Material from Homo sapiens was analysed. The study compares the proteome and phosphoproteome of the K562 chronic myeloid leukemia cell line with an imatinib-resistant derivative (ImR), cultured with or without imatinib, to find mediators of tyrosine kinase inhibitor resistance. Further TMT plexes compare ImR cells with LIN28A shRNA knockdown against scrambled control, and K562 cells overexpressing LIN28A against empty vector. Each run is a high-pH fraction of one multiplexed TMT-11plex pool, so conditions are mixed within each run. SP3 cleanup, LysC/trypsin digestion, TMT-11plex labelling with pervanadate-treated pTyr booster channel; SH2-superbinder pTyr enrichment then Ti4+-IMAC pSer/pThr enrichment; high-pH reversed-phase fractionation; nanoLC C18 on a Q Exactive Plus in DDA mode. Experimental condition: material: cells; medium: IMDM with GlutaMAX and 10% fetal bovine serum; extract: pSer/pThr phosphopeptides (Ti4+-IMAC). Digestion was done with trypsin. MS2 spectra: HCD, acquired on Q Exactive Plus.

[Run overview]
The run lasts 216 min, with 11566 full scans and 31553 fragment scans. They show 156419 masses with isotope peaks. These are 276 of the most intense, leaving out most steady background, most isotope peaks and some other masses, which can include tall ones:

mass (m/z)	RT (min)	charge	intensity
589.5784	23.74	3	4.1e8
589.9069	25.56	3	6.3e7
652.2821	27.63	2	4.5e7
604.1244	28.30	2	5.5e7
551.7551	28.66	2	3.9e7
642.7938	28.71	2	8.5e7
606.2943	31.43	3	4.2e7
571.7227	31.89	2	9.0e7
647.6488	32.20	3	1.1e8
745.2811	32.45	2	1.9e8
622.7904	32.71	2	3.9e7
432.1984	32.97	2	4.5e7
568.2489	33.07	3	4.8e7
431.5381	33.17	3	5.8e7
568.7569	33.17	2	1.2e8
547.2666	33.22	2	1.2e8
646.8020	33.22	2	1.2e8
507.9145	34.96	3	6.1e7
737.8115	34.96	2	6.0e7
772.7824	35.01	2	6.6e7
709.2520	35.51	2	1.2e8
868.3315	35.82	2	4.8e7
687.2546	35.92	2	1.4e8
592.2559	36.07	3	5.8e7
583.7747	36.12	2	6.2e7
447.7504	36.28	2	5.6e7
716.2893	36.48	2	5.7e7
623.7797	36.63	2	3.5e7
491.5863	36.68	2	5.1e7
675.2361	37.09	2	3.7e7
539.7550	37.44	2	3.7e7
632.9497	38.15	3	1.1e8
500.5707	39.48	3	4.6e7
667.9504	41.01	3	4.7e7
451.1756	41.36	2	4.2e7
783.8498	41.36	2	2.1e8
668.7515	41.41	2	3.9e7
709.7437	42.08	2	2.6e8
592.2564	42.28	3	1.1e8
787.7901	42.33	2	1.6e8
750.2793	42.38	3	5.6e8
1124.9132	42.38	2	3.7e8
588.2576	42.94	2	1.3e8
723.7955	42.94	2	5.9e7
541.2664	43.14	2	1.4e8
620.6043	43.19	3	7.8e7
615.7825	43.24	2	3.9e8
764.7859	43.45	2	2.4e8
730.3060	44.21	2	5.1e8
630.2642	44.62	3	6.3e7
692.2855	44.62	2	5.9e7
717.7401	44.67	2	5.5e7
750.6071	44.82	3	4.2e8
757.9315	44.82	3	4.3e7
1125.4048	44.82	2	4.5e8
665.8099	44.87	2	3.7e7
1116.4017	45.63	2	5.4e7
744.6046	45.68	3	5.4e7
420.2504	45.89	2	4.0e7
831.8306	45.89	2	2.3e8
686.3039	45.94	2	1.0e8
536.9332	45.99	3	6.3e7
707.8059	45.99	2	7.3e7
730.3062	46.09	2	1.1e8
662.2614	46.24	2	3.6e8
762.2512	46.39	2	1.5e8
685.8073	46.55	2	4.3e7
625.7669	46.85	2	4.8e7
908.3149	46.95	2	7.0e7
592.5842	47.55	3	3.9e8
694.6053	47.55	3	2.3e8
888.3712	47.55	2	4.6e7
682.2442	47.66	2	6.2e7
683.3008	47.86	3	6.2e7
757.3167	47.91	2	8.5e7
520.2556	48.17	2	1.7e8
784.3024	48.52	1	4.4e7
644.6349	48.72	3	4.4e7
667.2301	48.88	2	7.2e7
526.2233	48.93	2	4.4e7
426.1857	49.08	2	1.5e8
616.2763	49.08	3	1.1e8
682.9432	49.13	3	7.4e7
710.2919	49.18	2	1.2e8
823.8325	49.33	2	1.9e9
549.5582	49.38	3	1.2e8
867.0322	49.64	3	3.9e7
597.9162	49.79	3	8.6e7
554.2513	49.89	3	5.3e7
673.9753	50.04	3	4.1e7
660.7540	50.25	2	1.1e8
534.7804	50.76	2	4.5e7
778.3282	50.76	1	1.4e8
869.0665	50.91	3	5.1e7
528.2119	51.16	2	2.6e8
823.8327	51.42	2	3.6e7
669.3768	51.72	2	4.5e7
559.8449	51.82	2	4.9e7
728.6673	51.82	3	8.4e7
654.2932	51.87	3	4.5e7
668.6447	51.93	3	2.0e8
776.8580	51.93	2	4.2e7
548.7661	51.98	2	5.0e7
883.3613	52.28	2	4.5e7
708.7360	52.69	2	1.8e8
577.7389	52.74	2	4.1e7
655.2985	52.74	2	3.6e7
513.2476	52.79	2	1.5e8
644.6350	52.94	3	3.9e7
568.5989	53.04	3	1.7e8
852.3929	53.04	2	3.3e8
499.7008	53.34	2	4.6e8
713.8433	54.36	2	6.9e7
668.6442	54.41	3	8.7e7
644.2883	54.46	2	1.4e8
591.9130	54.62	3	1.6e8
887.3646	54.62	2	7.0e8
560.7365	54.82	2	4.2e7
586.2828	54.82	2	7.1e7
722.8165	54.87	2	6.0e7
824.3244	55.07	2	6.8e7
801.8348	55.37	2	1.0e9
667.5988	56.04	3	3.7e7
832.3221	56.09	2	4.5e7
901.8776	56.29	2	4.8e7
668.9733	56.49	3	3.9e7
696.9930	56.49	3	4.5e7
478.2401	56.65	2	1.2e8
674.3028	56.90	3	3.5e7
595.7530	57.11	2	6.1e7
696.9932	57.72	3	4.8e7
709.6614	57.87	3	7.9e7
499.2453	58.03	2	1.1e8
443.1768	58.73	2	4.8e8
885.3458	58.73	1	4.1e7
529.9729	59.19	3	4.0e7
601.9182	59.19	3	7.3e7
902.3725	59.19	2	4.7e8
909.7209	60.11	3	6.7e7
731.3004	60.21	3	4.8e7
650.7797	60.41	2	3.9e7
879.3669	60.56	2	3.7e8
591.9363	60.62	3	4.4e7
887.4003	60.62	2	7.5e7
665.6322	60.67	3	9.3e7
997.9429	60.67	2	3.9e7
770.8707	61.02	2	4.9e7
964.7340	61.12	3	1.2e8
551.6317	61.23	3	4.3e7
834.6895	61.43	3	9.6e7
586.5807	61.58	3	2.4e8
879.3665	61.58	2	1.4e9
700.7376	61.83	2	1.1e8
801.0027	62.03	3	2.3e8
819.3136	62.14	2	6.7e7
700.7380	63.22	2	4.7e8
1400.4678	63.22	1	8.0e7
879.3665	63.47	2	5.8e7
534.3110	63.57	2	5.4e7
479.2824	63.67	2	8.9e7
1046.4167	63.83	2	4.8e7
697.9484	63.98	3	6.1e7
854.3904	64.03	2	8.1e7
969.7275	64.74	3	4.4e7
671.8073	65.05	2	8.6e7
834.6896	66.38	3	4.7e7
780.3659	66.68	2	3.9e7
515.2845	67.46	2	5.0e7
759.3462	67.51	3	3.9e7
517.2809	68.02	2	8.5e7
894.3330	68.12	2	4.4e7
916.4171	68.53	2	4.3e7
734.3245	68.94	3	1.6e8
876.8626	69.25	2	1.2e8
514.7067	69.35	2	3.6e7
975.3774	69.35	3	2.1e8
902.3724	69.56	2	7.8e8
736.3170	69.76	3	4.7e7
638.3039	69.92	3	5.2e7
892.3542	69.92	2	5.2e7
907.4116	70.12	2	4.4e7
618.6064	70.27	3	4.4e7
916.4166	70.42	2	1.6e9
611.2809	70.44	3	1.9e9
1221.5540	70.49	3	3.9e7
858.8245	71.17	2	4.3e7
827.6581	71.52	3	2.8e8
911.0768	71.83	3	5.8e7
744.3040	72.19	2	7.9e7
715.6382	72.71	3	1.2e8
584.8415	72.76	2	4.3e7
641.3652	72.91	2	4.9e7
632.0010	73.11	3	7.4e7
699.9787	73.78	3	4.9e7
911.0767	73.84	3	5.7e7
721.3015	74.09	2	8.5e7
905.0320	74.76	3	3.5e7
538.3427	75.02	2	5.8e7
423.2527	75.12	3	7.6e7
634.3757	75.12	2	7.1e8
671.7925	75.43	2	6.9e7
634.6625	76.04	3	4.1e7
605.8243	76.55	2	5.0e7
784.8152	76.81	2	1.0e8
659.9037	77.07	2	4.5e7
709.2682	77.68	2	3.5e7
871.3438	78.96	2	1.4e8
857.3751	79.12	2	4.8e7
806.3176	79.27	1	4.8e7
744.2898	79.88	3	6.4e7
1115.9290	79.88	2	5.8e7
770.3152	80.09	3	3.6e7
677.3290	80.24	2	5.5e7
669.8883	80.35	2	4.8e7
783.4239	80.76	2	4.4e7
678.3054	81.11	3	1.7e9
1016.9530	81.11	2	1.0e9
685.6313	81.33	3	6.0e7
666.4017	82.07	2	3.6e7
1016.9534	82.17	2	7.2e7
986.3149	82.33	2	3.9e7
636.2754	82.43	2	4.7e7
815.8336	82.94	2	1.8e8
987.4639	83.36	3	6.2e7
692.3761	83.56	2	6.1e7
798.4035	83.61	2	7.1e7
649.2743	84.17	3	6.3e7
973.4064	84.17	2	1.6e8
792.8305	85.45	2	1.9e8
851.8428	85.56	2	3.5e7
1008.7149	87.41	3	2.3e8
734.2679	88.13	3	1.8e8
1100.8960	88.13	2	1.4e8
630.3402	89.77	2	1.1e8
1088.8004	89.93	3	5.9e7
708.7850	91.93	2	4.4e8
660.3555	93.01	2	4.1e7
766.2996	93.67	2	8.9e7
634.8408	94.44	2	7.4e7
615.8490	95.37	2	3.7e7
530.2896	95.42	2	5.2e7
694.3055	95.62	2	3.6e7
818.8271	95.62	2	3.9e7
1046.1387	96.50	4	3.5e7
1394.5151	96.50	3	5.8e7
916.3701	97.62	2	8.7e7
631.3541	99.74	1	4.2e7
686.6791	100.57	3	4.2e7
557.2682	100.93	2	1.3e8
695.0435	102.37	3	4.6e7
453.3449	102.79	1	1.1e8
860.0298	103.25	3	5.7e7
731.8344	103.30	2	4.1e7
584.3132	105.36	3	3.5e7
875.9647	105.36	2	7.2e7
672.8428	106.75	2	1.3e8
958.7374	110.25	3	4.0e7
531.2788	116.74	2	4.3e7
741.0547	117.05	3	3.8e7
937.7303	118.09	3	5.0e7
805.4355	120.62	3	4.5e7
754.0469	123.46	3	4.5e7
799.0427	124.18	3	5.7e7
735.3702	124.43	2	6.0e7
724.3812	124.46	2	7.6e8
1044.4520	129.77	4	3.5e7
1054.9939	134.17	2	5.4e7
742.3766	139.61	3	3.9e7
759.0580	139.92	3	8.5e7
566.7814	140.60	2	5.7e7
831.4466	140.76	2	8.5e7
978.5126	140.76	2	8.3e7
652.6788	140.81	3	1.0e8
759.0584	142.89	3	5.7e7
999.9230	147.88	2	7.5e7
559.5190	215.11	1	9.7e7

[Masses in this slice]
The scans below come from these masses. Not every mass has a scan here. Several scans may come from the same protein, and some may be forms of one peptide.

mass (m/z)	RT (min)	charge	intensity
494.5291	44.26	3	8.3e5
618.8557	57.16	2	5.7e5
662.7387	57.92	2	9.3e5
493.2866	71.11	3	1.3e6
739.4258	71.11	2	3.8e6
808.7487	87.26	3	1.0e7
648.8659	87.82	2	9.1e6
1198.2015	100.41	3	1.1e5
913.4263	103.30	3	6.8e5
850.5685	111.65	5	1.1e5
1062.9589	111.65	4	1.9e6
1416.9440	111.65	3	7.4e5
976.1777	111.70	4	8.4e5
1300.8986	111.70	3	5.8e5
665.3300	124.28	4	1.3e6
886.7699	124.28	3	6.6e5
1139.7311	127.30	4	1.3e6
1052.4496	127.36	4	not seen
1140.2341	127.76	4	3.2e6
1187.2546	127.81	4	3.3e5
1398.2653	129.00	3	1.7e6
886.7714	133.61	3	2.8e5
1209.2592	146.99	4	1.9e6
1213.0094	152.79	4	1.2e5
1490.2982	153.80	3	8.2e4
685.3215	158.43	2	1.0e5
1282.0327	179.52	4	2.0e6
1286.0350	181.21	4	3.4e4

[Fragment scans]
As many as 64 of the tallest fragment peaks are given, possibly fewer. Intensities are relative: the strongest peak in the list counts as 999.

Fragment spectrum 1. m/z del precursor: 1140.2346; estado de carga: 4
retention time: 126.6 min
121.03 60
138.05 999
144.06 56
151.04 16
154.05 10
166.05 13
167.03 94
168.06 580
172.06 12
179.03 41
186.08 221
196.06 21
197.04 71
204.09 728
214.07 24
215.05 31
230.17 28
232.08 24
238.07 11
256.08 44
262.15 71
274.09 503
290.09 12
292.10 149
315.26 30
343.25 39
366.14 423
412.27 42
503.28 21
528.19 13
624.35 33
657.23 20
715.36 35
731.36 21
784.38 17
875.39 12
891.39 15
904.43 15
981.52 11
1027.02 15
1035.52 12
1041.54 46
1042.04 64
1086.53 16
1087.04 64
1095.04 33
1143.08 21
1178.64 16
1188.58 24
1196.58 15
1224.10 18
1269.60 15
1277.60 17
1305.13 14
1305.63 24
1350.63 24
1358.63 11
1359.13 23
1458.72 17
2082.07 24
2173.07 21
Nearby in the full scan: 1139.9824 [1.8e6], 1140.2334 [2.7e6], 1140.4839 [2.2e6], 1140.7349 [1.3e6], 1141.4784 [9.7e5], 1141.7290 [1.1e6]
Shortlist: {"(+229.16)-LC(+57.02)PDC(+57.02)PLLAPLNDSR carrying about 2588 Da of N-glycan of unsettled composition": "90%"}
Peak assignments: 138.05 ox HexNAc fragment, 204.09 ox HexNAc, 168.06 ox HexNAc-2H2O, 366.14 ox HexHexNAc, 186.08 ox HexNAc-H2O, 262.15 y2, 1087.04 Y1^2, 144.06 ox HexNAc fragment, 343.25 b1, 715.36 b4, 315.26 a1, 230.17 intact tag, 1350.63 Y4^2, 1188.58 Y2^2, 2173.07 Y1, 503.28 b2, 1269.60 Y3^2, 528.19 ox Hex2HexNAc, 875.39 b5

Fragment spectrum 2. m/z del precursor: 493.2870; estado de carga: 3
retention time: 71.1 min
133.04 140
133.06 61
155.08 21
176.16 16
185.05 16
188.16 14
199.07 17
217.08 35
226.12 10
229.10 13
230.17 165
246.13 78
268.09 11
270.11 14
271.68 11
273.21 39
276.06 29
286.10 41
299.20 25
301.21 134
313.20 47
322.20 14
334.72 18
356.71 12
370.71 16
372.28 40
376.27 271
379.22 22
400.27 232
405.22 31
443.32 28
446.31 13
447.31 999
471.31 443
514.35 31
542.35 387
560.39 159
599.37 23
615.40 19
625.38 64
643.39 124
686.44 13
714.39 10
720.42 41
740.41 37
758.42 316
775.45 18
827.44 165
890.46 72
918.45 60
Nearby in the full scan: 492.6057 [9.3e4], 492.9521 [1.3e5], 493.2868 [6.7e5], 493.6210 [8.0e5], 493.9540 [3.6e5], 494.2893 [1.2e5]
Shortlist: {"(+229.16)-AVAATDC(+57.02)IAK(+229.16)": "99%"}
Peak assignments: 447.31 y2, 471.31 b3, 542.35 b4, 758.42 b6, 376.27 y1, 400.27 b2, 230.17 intact tag, 560.39 y3, 133.04 immonium C(cam), 301.21 b1, 643.39 b5, 890.46 a7, 625.38 b5-H2O, 918.45 b7, 720.42 y4, 372.28 a2, 273.21 a1, 740.41 b6-H2O, 217.08 int(TD), 514.35 a4, 276.06 int(DC(+57.02)), 443.32 a3, 615.40 a5, 199.07 int(TD-H2O)

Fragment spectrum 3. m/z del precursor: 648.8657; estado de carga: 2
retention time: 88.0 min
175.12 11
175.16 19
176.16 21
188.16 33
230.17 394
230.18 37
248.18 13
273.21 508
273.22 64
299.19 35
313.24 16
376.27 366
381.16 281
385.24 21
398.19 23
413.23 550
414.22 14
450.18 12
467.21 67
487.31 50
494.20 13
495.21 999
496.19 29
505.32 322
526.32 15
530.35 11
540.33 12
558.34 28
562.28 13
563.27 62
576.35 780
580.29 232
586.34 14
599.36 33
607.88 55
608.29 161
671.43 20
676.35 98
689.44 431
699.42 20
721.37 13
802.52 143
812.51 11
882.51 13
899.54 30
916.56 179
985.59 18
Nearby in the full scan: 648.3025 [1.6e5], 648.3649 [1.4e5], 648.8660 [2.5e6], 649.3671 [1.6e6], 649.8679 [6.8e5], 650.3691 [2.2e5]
Shortlist: {"(+229.16)-C(+47.98)NLLAEK(+229.16)": "90%"}
Peak assignments: 495.21 b2, 576.35 y3, 689.44 y4, 230.17 intact tag, 376.27 y1, 505.32 y2, 381.16 b1, 580.29 a3, 916.56 y6, 608.29 b3, 802.52 y5, 467.21 a2, 487.31 y2-H2O, 899.54 y6-NH3, 558.34 y3-H2O, 671.43 y4-H2O, 721.37 b4

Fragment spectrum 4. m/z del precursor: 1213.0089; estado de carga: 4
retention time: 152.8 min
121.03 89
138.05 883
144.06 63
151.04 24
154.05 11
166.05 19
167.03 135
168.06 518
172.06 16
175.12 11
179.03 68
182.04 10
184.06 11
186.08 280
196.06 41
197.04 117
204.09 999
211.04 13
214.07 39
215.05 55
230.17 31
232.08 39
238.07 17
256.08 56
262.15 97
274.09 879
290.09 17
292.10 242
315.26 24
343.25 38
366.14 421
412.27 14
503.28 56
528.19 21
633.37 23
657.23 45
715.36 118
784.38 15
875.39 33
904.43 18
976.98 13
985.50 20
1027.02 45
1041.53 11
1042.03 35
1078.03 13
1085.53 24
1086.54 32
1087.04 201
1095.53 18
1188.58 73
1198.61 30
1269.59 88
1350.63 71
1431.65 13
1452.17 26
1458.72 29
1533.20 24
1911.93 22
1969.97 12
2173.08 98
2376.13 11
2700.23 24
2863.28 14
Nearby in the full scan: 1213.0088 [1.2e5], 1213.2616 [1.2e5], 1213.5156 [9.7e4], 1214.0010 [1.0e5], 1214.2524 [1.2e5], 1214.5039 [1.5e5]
Shortlist: {"(+229.16)-LC(+57.02)PDC(+57.02)PLLAPLNDSR plus an N-glycan near 2879 Da; its composition is open": "90%"}
Peak assignments: 204.09 ox HexNAc, 138.05 ox HexNAc fragment, 274.09 ox NeuAc-H2O, 168.06 ox HexNAc-2H2O, 366.14 ox HexHexNAc, 186.08 ox HexNAc-H2O, 292.10 ox NeuAc, 1087.04 Y1^2, 715.36 b4, 2173.08 Y1, 262.15 y2, 1269.59 Y3^2, 1188.58 Y2^2, 1350.63 Y4^2, 144.06 ox HexNAc fragment, 503.28 b2, 657.23 ox HexHexNAcNeuAc, 343.25 b1, 875.39 b5, 1086.54 b7 isotope, 230.17 intact tag, 1198.61 b8, 1085.53 b7, 315.26 a1, 528.19 ox Hex2HexNAc, 985.50 Y0^2, 1431.65 Y5^2, 175.12 y1

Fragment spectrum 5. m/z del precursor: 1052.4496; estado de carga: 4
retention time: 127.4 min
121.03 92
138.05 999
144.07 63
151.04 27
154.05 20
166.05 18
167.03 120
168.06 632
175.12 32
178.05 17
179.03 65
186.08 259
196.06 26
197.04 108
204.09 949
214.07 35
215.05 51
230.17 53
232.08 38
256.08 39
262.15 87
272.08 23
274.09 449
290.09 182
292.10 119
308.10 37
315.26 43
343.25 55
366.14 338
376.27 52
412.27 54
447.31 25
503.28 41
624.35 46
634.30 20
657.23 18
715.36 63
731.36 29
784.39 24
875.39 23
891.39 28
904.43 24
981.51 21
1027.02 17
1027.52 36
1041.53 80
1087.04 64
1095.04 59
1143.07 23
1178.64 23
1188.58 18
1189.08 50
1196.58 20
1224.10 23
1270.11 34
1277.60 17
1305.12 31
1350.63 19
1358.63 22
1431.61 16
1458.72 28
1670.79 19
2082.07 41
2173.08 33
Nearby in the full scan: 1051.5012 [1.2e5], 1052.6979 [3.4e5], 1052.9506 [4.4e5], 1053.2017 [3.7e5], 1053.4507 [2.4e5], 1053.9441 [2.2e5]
Shortlist: {"(+229.16)-LC(+57.02)PDC(+57.02)PLLAPLNDSR carrying about 2237 Da of N-glycan of unsettled composition": "90%"}
Peak assignments: 138.05 ox HexNAc fragment, 204.09 ox HexNAc, 168.06 ox HexNAc-2H2O, 366.14 ox HexHexNAc, 186.08 ox HexNAc-H2O, 290.09 ox NeuGc-H2O, 262.15 y2, 1087.04 Y1^2, 715.36 b4, 144.07 ox HexNAc fragment, 343.25 b1, 230.17 intact tag, 1189.08 Y2^2 isotope, 315.26 a1, 503.28 b2, 308.10 ox NeuGc, 2173.08 Y1, 175.12 y1, 875.39 b5, 1350.63 Y4^2, 1188.58 Y2^2

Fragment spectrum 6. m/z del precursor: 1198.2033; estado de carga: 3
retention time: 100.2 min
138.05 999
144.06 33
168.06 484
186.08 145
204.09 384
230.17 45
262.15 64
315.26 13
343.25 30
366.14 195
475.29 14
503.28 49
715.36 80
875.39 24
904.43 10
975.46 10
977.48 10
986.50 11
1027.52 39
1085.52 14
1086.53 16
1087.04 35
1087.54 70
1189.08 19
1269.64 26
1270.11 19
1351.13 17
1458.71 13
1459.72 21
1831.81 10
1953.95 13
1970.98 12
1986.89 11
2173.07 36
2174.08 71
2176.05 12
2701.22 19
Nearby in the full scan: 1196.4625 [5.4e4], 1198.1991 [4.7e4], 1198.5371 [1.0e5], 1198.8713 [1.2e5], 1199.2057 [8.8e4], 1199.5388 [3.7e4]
Shortlist: not identified

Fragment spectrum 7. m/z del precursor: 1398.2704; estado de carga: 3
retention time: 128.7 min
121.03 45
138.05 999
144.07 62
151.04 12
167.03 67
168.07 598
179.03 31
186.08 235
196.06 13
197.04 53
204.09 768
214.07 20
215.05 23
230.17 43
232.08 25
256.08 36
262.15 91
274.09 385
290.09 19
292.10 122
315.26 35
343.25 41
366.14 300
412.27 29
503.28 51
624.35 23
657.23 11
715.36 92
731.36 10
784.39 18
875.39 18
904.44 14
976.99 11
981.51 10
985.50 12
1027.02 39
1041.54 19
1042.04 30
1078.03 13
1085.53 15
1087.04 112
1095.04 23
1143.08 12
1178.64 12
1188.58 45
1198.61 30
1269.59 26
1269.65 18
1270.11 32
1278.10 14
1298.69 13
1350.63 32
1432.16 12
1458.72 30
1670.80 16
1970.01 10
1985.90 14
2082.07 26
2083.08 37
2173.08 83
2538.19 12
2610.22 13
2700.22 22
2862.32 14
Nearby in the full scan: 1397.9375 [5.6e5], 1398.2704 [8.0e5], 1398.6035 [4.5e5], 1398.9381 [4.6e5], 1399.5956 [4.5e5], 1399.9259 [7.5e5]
Shortlist: {"(+229.16)-LC(+57.02)PDC(+57.02)PLLAPLNDSR plus an N-glycan near 2223 Da; its composition is open": "90%"}
Peak assignments: 138.05 ox HexNAc fragment, 204.09 ox HexNAc, 168.07 ox HexNAc-2H2O, 366.14 ox HexHexNAc, 186.08 ox HexNAc-H2O, 1087.04 Y1^2, 715.36 b4, 262.15 y2, 2173.08 Y1, 144.07 ox HexNAc fragment, 503.28 b2, 1188.58 Y2^2, 230.17 intact tag, 343.25 b1, 315.26 a1, 1350.63 Y4^2, 1198.61 b8, 875.39 b5, 1269.65 b9, 1085.53 b7, 2862.32 Y5, 985.50 Y0^2, 1970.01 Y0

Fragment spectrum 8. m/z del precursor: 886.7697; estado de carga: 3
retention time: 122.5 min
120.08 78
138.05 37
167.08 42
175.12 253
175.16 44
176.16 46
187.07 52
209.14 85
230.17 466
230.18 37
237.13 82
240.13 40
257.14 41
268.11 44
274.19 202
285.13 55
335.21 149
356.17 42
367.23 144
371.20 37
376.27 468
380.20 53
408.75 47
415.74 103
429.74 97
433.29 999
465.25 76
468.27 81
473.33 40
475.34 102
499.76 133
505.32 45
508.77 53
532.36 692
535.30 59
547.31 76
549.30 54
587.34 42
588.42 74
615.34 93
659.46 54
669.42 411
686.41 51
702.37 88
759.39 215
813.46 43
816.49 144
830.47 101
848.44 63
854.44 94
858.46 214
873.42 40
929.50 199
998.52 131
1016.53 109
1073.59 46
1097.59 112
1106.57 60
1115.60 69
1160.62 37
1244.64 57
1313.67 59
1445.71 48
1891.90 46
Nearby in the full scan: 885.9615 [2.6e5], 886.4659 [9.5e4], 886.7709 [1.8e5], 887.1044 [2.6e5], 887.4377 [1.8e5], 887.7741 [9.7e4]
Shortlist: {"(+229.16)-HTFSGVASVES(+79.97)SSGEAFHVGK(+229.16)": "70%", "(+229.16)-HTFSGVASVESS(+79.97)SGEAFHVGK(+229.16)": "25%"}
Peak assignments (first sequence): 433.29 y2, 532.36 y3, 376.27 y1, 230.17 intact tag, 669.42 y4, 759.39 b5, 858.46 b6, 929.50 b7, 335.21 y4^2, 816.49 y5, 367.23 b1, 499.76 b8-H2O^2, 998.52 b8-H2O, 1097.59 b9-H2O, 1016.53 b8, 830.47 a6, 429.74 b6^2, 615.34 b3, 702.37 b4, 209.14 int(HV-CO), 237.13 int(HV), 468.27 b2, 120.08 immonium F, 465.25 b7^2, 1115.60 b9, 1313.67 b11-H3PO4, 1244.64 b10, 285.13 int(FH), 549.30 b9-H2O^2, 508.77 b8^2, 380.20 b5^2, 187.07 int(GE), 1445.71 y12-H3PO4, 408.75 y5^2, 1891.90 b17-H3PO4, 1073.59 y8, 356.17 int(AFH), 587.34 a3, 257.14 int(FH-CO), 1160.62 y9, 371.20 b5-H2O^2

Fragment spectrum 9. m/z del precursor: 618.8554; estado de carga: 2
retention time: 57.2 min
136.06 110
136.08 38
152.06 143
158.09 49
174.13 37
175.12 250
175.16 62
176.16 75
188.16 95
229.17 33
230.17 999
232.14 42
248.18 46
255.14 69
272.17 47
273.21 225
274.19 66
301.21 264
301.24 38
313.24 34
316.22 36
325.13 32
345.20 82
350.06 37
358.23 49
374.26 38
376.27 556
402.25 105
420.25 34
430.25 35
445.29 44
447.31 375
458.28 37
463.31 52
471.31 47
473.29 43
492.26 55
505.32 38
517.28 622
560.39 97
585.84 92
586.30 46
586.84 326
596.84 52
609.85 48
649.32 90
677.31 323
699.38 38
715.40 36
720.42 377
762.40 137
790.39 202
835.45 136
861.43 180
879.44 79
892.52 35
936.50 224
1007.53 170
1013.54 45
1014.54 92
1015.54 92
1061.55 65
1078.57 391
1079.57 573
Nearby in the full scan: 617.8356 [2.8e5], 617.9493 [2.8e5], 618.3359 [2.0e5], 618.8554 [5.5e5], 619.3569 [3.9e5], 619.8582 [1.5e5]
Against scan 2, this peptide measures about 241.14 Da lighter. Recurring here: that scan's b1, y1, y2, y3 and y4. Moved by the same mass: scan 2's b5 to 402.25 (b2 here), b6 to 517.28 (b3 here), b7 to 677.31 (b4 here).
Shortlist: {"(+229.16)-ATDC(+57.02)IAK(+229.16)": "99%"}
Peak assignments: 230.17 intact tag, 517.28 b3, 376.27 y1, 720.42 y4, 447.31 y2, 677.31 b4, 301.21 b1, 273.21 a1, 936.50 y6, 790.39 b5, 861.43 b6, 762.40 a5, 835.45 y5, 402.25 b2, 560.39 y3, 649.32 a4, 609.85 p-H2O^2, 374.26 a2

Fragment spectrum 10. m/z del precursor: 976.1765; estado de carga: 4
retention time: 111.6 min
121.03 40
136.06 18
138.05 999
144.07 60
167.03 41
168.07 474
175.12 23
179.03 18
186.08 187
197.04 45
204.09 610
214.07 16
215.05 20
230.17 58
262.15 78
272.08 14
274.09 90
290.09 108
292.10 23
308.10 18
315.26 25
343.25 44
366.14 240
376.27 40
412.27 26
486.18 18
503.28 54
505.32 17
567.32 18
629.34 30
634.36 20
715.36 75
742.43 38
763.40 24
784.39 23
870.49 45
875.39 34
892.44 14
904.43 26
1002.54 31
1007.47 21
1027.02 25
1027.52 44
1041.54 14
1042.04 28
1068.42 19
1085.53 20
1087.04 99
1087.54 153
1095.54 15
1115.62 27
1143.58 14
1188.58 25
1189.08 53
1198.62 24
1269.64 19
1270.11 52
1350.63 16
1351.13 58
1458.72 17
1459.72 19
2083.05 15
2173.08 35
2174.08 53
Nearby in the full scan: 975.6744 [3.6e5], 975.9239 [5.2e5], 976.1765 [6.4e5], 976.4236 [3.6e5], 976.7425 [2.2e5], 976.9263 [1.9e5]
Shortlist: {"(+229.16)-LC(+57.02)PDC(+57.02)PLLAPLNDSR, glycosylated (about 1931 Da of glycan, composition uncertain), taking the precursor as the M+1 isotope peak": "90%"}
Peak assignments: 138.05 ox HexNAc fragment, 204.09 ox HexNAc, 168.07 ox HexNAc-2H2O, 366.14 ox HexHexNAc, 186.08 ox HexNAc-H2O, 1087.54 Y1^2 isotope, 1087.04 Y1^2, 262.15 y2, 715.36 b4, 144.07 ox HexNAc fragment, 230.17 intact tag, 503.28 b2, 1189.08 Y2^2 isotope, 2174.08 Y1 isotope, 343.25 b1, 2173.08 Y1, 875.39 b5, 1188.58 Y2^2, 315.26 a1, 1198.62 b8, 175.12 y1, 1085.53 b7, 1269.64 b9, 1350.63 Y4^2

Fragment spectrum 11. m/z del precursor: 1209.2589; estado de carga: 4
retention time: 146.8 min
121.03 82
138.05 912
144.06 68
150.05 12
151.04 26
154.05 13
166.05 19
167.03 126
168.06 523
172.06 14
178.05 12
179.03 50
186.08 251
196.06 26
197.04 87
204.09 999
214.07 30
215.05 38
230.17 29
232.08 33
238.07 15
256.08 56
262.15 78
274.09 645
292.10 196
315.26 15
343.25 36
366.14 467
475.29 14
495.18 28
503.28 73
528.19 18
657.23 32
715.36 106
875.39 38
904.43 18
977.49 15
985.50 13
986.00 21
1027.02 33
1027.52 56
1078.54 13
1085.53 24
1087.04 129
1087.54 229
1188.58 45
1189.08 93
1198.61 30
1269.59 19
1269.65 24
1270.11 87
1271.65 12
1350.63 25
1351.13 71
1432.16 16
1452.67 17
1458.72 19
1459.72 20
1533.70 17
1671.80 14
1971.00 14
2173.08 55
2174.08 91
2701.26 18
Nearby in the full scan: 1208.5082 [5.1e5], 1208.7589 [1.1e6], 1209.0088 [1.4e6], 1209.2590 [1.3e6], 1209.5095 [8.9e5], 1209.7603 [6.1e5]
Shortlist: {"(+229.16)-LC(+57.02)PDC(+57.02)PLLAPLNDSR carrying about 2864 Da of N-glycan of unsettled composition": "90%"}
Peak assignments: 204.09 ox HexNAc, 138.05 ox HexNAc fragment, 168.06 ox HexNAc-2H2O, 366.14 ox HexHexNAc, 186.08 ox HexNAc-H2O, 1087.54 Y1^2 isotope, 1087.04 Y1^2, 715.36 b4, 1189.08 Y2^2 isotope, 2174.08 Y1 isotope, 262.15 y2, 503.28 b2, 1351.13 Y4^2 isotope, 144.06 ox HexNAc fragment, 2173.08 Y1, 1188.58 Y2^2, 875.39 b5, 343.25 b1, 1198.61 b8, 230.17 intact tag, 1350.63 Y4^2, 1269.65 b9, 1085.53 b7, 986.00 Y0^2 isotope, 528.19 ox Hex2HexNAc, 315.26 a1, 475.29 a2, 985.50 Y0^2

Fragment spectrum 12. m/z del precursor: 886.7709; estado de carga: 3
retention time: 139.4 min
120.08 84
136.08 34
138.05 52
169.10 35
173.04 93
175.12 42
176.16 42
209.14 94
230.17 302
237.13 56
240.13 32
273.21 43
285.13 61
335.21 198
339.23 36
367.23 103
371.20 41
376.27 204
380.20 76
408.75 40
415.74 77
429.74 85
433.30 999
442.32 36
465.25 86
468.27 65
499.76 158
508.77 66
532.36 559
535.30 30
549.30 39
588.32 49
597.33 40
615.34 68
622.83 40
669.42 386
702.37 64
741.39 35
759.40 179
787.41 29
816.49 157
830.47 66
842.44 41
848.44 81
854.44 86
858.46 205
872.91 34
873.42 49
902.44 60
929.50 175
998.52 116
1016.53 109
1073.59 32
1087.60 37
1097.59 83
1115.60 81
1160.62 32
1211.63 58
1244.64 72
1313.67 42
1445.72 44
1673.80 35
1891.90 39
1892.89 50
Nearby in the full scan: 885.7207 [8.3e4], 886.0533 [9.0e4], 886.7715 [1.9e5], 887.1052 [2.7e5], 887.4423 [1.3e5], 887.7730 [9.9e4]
Shortlist: {"(+229.16)-HTFSGVASVES(+79.97)SSGEAFHVGK(+229.16)": "65%", "(+229.16)-HTFSGVASVESS(+79.97)SGEAFHVGK(+229.16)": "25%"}
Peak assignments (first sequence): 433.30 y2, 532.36 y3, 669.42 y4, 230.17 intact tag, 858.46 b6, 376.27 y1, 335.21 y4^2, 759.40 b5, 929.50 b7, 499.76 b8-H2O^2, 816.49 y5, 998.52 b8-H2O, 1016.53 b8, 367.23 b1, 209.14 int(HV-CO), 465.25 b7^2, 429.74 b6^2, 120.08 immonium F, 1097.59 b9-H2O, 1115.60 b9, 380.20 b5^2, 1244.64 b10, 615.34 b3, 830.47 a6, 508.77 b8^2, 468.27 b2, 702.37 b4, 285.13 int(FH), 237.13 int(HV), 1892.89 b17-H3PO4 isotope, 873.42 b16-H3PO4^2 isotope, 1445.72 y12-H3PO4, 1313.67 b11-H3PO4, 371.20 b5-H2O^2, 408.75 y5^2, 597.33 b3-H2O, 622.83 b10^2, 549.30 b9-H2O^2, 1891.90 b17-H3PO4, 1087.60 a9, 339.23 a1, 741.39 b5-H2O, 1673.80 b15-H3PO4, 872.91 b16-H3PO4^2, 1160.62 y9, 1073.59 y8

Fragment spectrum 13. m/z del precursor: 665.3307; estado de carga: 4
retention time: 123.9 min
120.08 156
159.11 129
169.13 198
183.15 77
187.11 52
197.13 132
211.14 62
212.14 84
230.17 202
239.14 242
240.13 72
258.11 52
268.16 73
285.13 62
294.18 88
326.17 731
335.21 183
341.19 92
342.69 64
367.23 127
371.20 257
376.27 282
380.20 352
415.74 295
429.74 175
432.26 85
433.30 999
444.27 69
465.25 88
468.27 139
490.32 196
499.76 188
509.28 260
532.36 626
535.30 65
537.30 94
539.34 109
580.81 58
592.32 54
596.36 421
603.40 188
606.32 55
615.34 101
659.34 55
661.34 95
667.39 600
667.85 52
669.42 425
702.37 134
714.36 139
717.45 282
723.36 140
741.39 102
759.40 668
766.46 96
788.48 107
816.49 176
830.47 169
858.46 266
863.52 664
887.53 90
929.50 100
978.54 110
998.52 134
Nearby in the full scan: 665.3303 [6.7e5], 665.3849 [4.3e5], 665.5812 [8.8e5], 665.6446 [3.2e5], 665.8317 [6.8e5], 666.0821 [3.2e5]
Shortlist: {"(+229.16)-HTFSGVAS(+79.97)VESSSGEAFHVGK(+229.16)": "90%"}
Peak assignments: 433.30 y2, 759.40 b5, 532.36 y3, 669.42 y4, 380.20 b5^2, 376.27 y1, 858.46 b6, 371.20 b5-H2O^2, 230.17 intact tag, 499.76 b8-H3PO4^2, 335.21 y4^2, 816.49 y5, 429.74 b6^2, 830.47 a6, 120.08 immonium F, 723.36 y12-H2O^2, 468.27 b2, 702.37 b4, 998.52 b8-H3PO4, 367.23 b1, 741.39 b5-H2O, 615.34 b3, 929.50 b7, 537.30 y8^2, 887.53 y6, 465.25 b7^2, 444.27 y6^2, 342.69 b4-H2O^2, 285.13 int(FH), 580.81 y9^2, 258.11 int(GEA), 667.85 y11^2

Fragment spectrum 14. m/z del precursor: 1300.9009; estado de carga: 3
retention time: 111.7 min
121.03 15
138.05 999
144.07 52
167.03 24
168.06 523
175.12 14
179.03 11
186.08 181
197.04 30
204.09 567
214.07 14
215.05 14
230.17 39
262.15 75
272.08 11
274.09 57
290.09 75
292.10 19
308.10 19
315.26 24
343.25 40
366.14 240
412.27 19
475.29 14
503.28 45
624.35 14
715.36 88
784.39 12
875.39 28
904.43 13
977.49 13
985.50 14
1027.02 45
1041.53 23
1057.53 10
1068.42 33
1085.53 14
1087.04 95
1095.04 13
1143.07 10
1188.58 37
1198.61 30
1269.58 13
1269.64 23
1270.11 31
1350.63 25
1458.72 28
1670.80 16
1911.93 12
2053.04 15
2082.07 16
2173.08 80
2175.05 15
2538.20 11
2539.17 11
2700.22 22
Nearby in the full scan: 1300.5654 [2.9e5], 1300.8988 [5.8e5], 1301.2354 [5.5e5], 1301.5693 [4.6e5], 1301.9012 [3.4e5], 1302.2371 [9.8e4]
Shortlist: {"(+229.16)-LC(+57.02)PDC(+57.02)PLLAPLNDSR, glycosylated (about 1931 Da of glycan, composition uncertain)": "90%"}
Peak assignments: 138.05 ox HexNAc fragment, 204.09 ox HexNAc, 168.06 ox HexNAc-2H2O, 366.14 ox HexHexNAc, 186.08 ox HexNAc-H2O, 1087.04 Y1^2, 715.36 b4, 2173.08 Y1, 262.15 y2, 144.07 ox HexNAc fragment, 503.28 b2, 343.25 b1, 230.17 intact tag, 1188.58 Y2^2, 1198.61 b8, 875.39 b5, 1350.63 Y4^2, 315.26 a1, 1269.64 b9, 985.50 Y0^2, 175.12 y1, 1085.53 b7, 475.29 a2, 2538.20 Y3, 1057.53 a7

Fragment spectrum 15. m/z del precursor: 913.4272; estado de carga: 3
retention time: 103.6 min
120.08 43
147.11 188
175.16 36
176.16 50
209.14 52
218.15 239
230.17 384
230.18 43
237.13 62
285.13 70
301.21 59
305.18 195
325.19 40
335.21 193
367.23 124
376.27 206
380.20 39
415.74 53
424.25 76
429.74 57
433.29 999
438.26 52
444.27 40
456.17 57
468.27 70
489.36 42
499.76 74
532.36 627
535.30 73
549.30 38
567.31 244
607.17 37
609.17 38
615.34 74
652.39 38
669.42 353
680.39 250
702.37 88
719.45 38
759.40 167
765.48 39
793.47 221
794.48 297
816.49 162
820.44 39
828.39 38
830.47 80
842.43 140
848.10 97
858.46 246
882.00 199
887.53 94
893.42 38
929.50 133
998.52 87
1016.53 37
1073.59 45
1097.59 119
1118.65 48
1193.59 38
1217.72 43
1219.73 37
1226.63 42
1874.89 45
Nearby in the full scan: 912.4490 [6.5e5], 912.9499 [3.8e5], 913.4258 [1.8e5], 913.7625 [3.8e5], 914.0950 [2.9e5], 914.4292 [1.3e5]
Shortlist: {"(+229.16)-HTFSGVAS(+79.97)VESSS(+79.97)GEAFHVGK(+229.16)": "35%", "(+229.16)-HTFSGVAS(+79.97)VES(+79.97)SSGEAFHVGK(+229.16)": "35%", "(+229.16)-HTFSGVAS(+79.97)VESS(+79.97)SGEAFHVGK(+229.16)": "25%"}
Peak assignments (first sequence): 433.29 y2, 532.36 y3, 230.17 intact tag, 669.42 y4, 858.46 b6, 376.27 y1, 335.21 y4^2, 759.40 b5, 816.49 y5, 929.50 b7, 367.23 b1, 1097.59 b9-H3PO4, 887.53 y6, 702.37 b4, 998.52 b8-H3PO4, 830.47 a6, 615.34 b3, 499.76 b8-H3PO4^2, 285.13 int(FH), 468.27 b2, 237.13 int(HV), 429.74 b6^2, 209.14 int(HV-CO), 1073.59 y8, 120.08 immonium F, 1226.63 b10-H3PO4, 444.27 y6^2, 380.20 b5^2, 652.39 y4-NH3, 549.30 b9-H3PO4^2

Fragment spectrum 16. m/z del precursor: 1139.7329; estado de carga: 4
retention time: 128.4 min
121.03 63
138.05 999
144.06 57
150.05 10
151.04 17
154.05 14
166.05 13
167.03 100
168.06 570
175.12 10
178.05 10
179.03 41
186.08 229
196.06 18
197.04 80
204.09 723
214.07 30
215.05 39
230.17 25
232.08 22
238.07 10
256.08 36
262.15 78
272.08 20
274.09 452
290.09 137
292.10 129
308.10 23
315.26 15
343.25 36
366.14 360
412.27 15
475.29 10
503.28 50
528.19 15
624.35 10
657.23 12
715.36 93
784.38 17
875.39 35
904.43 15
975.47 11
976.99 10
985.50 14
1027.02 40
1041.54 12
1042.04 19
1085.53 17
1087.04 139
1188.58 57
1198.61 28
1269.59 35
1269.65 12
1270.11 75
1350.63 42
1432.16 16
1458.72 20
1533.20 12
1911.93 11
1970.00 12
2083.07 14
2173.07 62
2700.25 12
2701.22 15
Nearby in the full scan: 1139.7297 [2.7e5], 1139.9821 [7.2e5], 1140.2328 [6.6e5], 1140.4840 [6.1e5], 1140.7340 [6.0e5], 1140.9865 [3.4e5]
Shortlist: {"(+229.16)-LC(+57.02)PDC(+57.02)PLLAPLN(+2585.90)DSR": "90%"}
Peak assignments: 138.05 ox HexNAc fragment, 204.09 ox HexNAc, 168.06 ox HexNAc-2H2O, 274.09 ox NeuAc-H2O, 366.14 ox HexHexNAc, 186.08 ox HexNAc-H2O, 1087.04 Y1^2, 290.09 ox NeuGc-H2O, 292.10 ox NeuAc, 715.36 b4, 262.15 y2, 2173.07 Y1, 1188.58 Y2^2, 144.06 ox HexNAc fragment, 503.28 b2, 1350.63 Y4^2, 343.25 b1, 875.39 b5, 1198.61 b8, 230.17 intact tag, 308.10 ox NeuGc, 1085.53 b7, 315.26 a1, 528.19 ox Hex2HexNAc, 985.50 Y0^2, 1269.65 b9, 657.23 ox HexHexNAcNeuAc, 1970.00 Y0, 2700.25 Y4, 475.29 a2, 175.12 y1

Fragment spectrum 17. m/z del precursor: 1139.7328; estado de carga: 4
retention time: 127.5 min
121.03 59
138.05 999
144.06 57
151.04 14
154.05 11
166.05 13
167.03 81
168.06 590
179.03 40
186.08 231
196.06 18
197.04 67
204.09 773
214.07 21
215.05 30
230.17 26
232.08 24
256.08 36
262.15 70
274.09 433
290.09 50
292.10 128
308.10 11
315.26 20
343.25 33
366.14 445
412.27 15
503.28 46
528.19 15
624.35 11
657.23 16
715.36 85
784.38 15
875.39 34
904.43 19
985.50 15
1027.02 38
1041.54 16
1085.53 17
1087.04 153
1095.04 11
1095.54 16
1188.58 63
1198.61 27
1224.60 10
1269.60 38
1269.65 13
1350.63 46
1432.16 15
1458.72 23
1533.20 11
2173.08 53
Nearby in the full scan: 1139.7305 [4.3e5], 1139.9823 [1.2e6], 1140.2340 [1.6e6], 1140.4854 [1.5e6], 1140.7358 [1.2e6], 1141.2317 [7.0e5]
Shortlist: {"(+229.16)-LC(+57.02)PDC(+57.02)PLLAPLN(+2585.90)DSR": "90%"}
Peak assignments: 138.05 ox HexNAc fragment, 204.09 ox HexNAc, 168.06 ox HexNAc-2H2O, 366.14 ox HexHexNAc, 274.09 ox NeuAc-H2O, 186.08 ox HexNAc-H2O, 1087.04 Y1^2, 292.10 ox NeuAc, 715.36 b4, 262.15 y2, 1188.58 Y2^2, 144.06 ox HexNAc fragment, 2173.08 Y1, 290.09 ox NeuGc-H2O, 503.28 b2, 1350.63 Y4^2, 1269.60 Y3^2, 875.39 b5, 343.25 b1, 1198.61 b8, 230.17 intact tag, 315.26 a1, 1085.53 b7, 657.23 ox HexHexNAcNeuAc, 985.50 Y0^2, 528.19 ox Hex2HexNAc, 1269.65 b9, 308.10 ox NeuGc

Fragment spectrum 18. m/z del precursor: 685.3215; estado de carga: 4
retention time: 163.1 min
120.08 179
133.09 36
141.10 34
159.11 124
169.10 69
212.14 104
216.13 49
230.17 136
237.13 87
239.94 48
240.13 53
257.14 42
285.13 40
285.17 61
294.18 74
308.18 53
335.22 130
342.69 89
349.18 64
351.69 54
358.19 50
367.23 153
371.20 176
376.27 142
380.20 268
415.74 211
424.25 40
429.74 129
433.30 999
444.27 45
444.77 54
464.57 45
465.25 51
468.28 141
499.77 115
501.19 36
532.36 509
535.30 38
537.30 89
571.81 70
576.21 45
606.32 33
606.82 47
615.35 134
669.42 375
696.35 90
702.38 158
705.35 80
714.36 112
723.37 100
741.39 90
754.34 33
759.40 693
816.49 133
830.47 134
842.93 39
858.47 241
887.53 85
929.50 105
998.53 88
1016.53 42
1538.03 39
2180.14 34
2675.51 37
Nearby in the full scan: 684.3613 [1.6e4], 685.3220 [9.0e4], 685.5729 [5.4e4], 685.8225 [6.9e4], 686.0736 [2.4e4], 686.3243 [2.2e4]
Against scan 13, the neutral mass is about 79.96 Da heavier. Recurring here: scan 13's y2, y3, y4, y4^2, y5, y6, y6^2 and y8^2.
Shortlist: {"(+229.16)-HTFSGVAS(+79.97)VESSS(+79.97)GEAFHVGK(+229.16)": "60%", "(+229.16)-HTFSGVASVESS(+79.97)S(+79.97)GEAFHVGK(+229.16)": "10%", "(+229.16)-HTFSGVAS(+79.97)VES(+79.97)SSGEAFHVGK(+229.16)": "10%", "(+229.16)-HTFSGVASVES(+79.97)SS(+79.97)GEAFHVGK(+229.16)": "10%"}
Peak assignments (first sequence): 433.30 y2, 759.40 b5, 532.36 y3, 669.42 y4, 380.20 b5^2, 858.47 b6, 120.08 immonium F, 371.20 b5-H2O^2, 702.38 b4, 367.23 b1, 376.27 y1, 468.28 b2, 230.17 intact tag, 830.47 a6, 615.35 b3, 816.49 y5, 335.22 y4^2, 429.74 b6^2, 499.77 b8-H3PO4^2, 929.50 b7, 723.37 y12-H3PO4^2, 741.39 b5-H2O, 537.30 y8^2, 342.69 b4-H2O^2, 998.53 b8-H3PO4, 237.13 int(HV), 887.53 y6, 571.81 y9-H3PO4^2, 351.69 b4^2, 308.18 b3^2, 465.25 b7^2, 444.27 y6^2, 257.14 int(FH-CO), 285.13 int(FH)

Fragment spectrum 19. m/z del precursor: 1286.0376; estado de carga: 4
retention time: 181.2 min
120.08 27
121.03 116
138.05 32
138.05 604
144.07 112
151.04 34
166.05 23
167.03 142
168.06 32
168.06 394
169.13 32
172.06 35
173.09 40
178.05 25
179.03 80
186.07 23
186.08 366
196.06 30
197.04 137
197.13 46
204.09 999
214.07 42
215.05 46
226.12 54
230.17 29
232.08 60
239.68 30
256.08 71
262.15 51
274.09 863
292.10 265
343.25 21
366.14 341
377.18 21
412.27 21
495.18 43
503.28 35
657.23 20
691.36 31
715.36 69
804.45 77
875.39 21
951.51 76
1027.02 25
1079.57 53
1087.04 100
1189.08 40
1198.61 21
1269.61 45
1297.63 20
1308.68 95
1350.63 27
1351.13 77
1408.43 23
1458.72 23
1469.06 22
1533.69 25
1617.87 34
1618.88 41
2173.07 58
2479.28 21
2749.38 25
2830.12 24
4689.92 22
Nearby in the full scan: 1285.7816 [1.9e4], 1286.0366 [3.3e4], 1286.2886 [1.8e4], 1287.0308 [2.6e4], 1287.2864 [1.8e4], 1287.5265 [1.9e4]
Shortlist: {"(+229.16)-LC(+57.02)PDC(+57.02)PLLAPLNDSR with an N-glycan of about 3171 Da, composition not settled": "90%"}
Peak assignments: 204.09 ox HexNAc, 274.09 ox NeuAc-H2O, 138.05 ox HexNAc fragment, 168.06 ox HexNAc-2H2O, 186.08 ox HexNAc-H2O, 366.14 ox HexHexNAc, 292.10 ox NeuAc, 144.07 ox HexNAc fragment, 1087.04 Y1^2, 1351.13 Y4^2 isotope, 715.36 b4, 2173.07 Y1, 262.15 y2, 1269.61 Y3^2, 503.28 b2, 230.17 intact tag, 1350.63 Y4^2, 875.39 b5, 343.25 b1, 1198.61 b8, 377.18 y3, 657.23 ox HexHexNAcNeuAc

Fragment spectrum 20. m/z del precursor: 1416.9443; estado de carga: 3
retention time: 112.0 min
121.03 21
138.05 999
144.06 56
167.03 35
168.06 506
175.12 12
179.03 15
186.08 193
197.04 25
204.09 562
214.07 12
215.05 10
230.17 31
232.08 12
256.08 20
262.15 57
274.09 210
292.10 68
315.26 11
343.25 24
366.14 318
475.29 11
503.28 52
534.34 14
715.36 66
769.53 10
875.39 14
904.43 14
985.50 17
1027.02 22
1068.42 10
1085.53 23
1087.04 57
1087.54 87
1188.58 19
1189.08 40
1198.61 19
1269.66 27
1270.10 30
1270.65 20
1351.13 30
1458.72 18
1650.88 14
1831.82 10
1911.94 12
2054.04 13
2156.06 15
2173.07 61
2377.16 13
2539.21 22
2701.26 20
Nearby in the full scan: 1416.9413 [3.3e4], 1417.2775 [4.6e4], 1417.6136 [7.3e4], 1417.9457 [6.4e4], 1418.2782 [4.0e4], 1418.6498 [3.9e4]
Shortlist: {"(+229.16)-LC(+57.02)PDC(+57.02)PLLAPLN(+2278.81)DSR": "90%"}
Peak assignments: 138.05 ox HexNAc fragment, 204.09 ox HexNAc, 168.06 ox HexNAc-2H2O, 366.14 ox HexHexNAc, 274.09 ox NeuAc-H2O, 186.08 ox HexNAc-H2O, 1087.54 Y1^2 isotope, 292.10 ox NeuAc, 715.36 b4, 2173.07 Y1, 1087.04 Y1^2, 262.15 y2, 144.06 ox HexNAc fragment, 503.28 b2, 1189.08 Y2^2 isotope, 230.17 intact tag, 343.25 b1, 1085.53 b7, 1188.58 Y2^2, 1198.61 b8, 985.50 Y0^2, 875.39 b5, 175.12 y1, 315.26 a1, 475.29 a2

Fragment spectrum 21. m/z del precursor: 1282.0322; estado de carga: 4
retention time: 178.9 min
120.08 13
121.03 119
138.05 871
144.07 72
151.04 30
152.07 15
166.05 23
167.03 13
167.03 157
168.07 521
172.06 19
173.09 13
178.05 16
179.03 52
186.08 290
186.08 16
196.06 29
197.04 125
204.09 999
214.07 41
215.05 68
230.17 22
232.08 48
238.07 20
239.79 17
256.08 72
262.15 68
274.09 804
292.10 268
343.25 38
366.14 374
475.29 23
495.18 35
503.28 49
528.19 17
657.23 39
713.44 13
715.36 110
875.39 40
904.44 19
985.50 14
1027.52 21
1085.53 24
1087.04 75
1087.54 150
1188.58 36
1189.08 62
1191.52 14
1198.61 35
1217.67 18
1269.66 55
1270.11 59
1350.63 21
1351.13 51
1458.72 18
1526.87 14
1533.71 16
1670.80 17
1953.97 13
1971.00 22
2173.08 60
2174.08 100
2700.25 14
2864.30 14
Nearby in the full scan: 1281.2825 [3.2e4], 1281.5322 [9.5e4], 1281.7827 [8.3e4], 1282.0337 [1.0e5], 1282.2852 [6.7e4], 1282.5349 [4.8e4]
Shortlist: {"(+229.16)-LC(+57.02)PDC(+57.02)PLLAPLNDSR carrying about 3155 Da of N-glycan of unsettled composition": "90%"}
Peak assignments: 204.09 ox HexNAc, 138.05 ox HexNAc fragment, 274.09 ox NeuAc-H2O, 168.07 ox HexNAc-2H2O, 366.14 ox HexHexNAc, 186.08 ox HexNAc-H2O, 292.10 ox NeuAc, 1087.54 Y1^2 isotope, 715.36 b4, 2174.08 Y1 isotope, 1087.04 Y1^2, 144.07 ox HexNAc fragment, 262.15 y2, 1189.08 Y2^2 isotope, 2173.08 Y1, 1269.66 b9, 1351.13 Y4^2 isotope, 503.28 b2, 875.39 b5, 657.23 ox HexHexNAcNeuAc, 343.25 b1, 1188.58 Y2^2, 1198.61 b8, 1085.53 b7, 475.29 a2, 230.17 intact tag, 1350.63 Y4^2, 528.19 ox Hex2HexNAc, 985.50 Y0^2, 2700.25 Y4

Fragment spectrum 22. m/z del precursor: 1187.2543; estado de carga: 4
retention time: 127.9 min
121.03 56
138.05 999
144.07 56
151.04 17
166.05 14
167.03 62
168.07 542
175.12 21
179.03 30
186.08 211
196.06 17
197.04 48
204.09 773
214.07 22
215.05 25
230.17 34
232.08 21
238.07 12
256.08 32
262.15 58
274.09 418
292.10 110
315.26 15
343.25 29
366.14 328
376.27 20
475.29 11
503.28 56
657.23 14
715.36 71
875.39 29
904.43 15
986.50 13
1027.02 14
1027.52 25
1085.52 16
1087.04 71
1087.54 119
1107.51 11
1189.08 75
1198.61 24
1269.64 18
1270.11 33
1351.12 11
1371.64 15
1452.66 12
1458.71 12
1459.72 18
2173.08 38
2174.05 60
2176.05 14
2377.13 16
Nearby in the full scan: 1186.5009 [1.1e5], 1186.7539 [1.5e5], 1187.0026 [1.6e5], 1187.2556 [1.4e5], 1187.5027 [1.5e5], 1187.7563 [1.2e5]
Shortlist: not identified

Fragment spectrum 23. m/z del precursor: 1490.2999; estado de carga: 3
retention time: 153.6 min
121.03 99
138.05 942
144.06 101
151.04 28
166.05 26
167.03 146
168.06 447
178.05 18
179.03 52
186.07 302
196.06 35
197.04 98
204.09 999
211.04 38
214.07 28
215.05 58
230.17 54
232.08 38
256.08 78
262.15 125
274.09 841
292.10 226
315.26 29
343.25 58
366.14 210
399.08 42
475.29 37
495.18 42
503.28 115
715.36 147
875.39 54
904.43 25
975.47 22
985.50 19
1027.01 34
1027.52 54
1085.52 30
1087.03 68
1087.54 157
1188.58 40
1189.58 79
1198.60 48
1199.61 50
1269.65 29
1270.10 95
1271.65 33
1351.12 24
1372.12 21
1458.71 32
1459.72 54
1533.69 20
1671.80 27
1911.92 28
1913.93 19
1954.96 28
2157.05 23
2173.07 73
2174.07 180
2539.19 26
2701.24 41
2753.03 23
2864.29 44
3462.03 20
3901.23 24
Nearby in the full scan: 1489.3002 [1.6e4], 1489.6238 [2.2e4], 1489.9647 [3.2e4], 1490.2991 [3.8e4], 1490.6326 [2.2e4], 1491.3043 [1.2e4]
Shortlist: {"(+229.16)-LC(+57.02)PDC(+57.02)PLLAPLNDSR with an N-glycan of about 2499 Da, composition not settled": "90%"}
Peak assignments: 204.09 ox HexNAc, 138.05 ox HexNAc fragment, 168.06 ox HexNAc-2H2O, 186.07 ox HexNAc-H2O, 366.14 ox HexHexNAc, 2174.07 Y1 isotope, 1087.54 Y1^2 isotope, 715.36 b4, 262.15 y2, 503.28 b2, 144.06 ox HexNAc fragment, 2173.07 Y1, 1087.03 Y1^2, 343.25 b1, 875.39 b5, 230.17 intact tag, 1199.61 b8 isotope, 1198.60 b8, 1188.58 Y2^2, 475.29 a2, 1085.52 b7, 315.26 a1, 1269.65 b9, 985.50 Y0^2

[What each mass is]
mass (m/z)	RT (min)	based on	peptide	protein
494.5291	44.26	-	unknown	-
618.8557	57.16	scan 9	(+229.16)-ATDC(+57.02)IAK(+229.16)	AHSG of Bos taurus, a contaminant
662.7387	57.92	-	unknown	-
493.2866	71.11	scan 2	(+229.16)-AVAATDC(+57.02)IAK(+229.16)	AHSG of Bos taurus, a contaminant
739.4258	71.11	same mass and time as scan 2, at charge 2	(+229.16)-AVAATDC(+57.02)IAK(+229.16)	AHSG of Bos taurus, a contaminant
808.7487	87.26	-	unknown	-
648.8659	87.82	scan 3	(+229.16)-C(+47.98)NLLAEK(+229.16)	AHSG of Bos taurus, a contaminant
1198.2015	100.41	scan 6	unknown	-
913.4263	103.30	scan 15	(+229.16)-HTFSGVAS(+79.97)VESSS(+79.97)GEAFHVGK(+229.16) (site uncertain)	AHSG of Bos taurus, a contaminant
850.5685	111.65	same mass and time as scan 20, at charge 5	(+229.16)-LC(+57.02)PDC(+57.02)PLLAPLN(+2278.81)DSR	AHSG of Bos taurus, a contaminant
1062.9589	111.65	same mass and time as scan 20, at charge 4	(+229.16)-LC(+57.02)PDC(+57.02)PLLAPLN(+2278.81)DSR	AHSG of Bos taurus, a contaminant
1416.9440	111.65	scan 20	(+229.16)-LC(+57.02)PDC(+57.02)PLLAPLN(+2278.81)DSR	AHSG of Bos taurus, a contaminant
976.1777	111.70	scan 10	(+229.16)-LC(+57.02)PDC(+57.02)PLLAPLNDSR, glycosylated (about 1931 Da of glycan, composition uncertain), taking the precursor as the M+1 isotope peak	AHSG of Bos taurus, a contaminant
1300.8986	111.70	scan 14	(+229.16)-LC(+57.02)PDC(+57.02)PLLAPLNDSR, glycosylated (about 1931 Da of glycan, composition uncertain)	AHSG of Bos taurus, a contaminant
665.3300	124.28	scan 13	(+229.16)-HTFSGVAS(+79.97)VESSSGEAFHVGK(+229.16)	AHSG of Bos taurus, a contaminant
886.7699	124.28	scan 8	(+229.16)-HTFSGVASVES(+79.97)SSGEAFHVGK(+229.16) (site uncertain)	AHSG of Bos taurus, a contaminant
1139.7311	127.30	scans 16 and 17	(+229.16)-LC(+57.02)PDC(+57.02)PLLAPLN(+2585.90)DSR	AHSG of Bos taurus, a contaminant
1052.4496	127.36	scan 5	(+229.16)-LC(+57.02)PDC(+57.02)PLLAPLNDSR plus an N-glycan near 2237 Da; its composition is open	AHSG of Bos taurus, a contaminant
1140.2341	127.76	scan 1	(+229.16)-LC(+57.02)PDC(+57.02)PLLAPLNDSR, glycosylated (about 2588 Da of glycan, composition uncertain)	AHSG of Bos taurus, a contaminant
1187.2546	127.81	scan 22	unknown	-
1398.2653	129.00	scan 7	(+229.16)-LC(+57.02)PDC(+57.02)PLLAPLNDSR carrying about 2223 Da of N-glycan of unsettled composition	AHSG of Bos taurus, a contaminant
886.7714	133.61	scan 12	(+229.16)-HTFSGVASVES(+79.97)SSGEAFHVGK(+229.16) (site uncertain)	AHSG of Bos taurus, a contaminant
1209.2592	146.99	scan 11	(+229.16)-LC(+57.02)PDC(+57.02)PLLAPLNDSR with an N-glycan of about 2864 Da, composition not settled	AHSG of Bos taurus, a contaminant
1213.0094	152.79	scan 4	(+229.16)-LC(+57.02)PDC(+57.02)PLLAPLNDSR, glycosylated (about 2879 Da of glycan, composition uncertain)	AHSG of Bos taurus, a contaminant
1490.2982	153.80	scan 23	(+229.16)-LC(+57.02)PDC(+57.02)PLLAPLNDSR with an N-glycan of about 2499 Da, composition not settled	AHSG of Bos taurus, a contaminant
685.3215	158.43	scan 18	(+229.16)-HTFSGVAS(+79.97)VESSS(+79.97)GEAFHVGK(+229.16) (site uncertain)	AHSG of Bos taurus, a contaminant
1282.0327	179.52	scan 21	(+229.16)-LC(+57.02)PDC(+57.02)PLLAPLNDSR carrying about 3155 Da of N-glycan of unsettled composition	AHSG of Bos taurus, a contaminant
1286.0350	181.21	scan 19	(+229.16)-LC(+57.02)PDC(+57.02)PLLAPLNDSR carrying about 3171 Da of N-glycan of unsettled composition	AHSG of Bos taurus, a contaminant

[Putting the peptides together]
- Scans 1, 2, 3, 4, 5, 7, 8, 9, 10, 11, 12, 13, 14, 15, 16, 17, 18, 19, 20, 21 and 23: 5 peptides of Alpha-2-HS-glycoprotein (AHSG, P12763, Bos taurus), a common contaminant. These scans cover residues 145-159, 202-211, 219-225 and 313-333 of its 359 residues.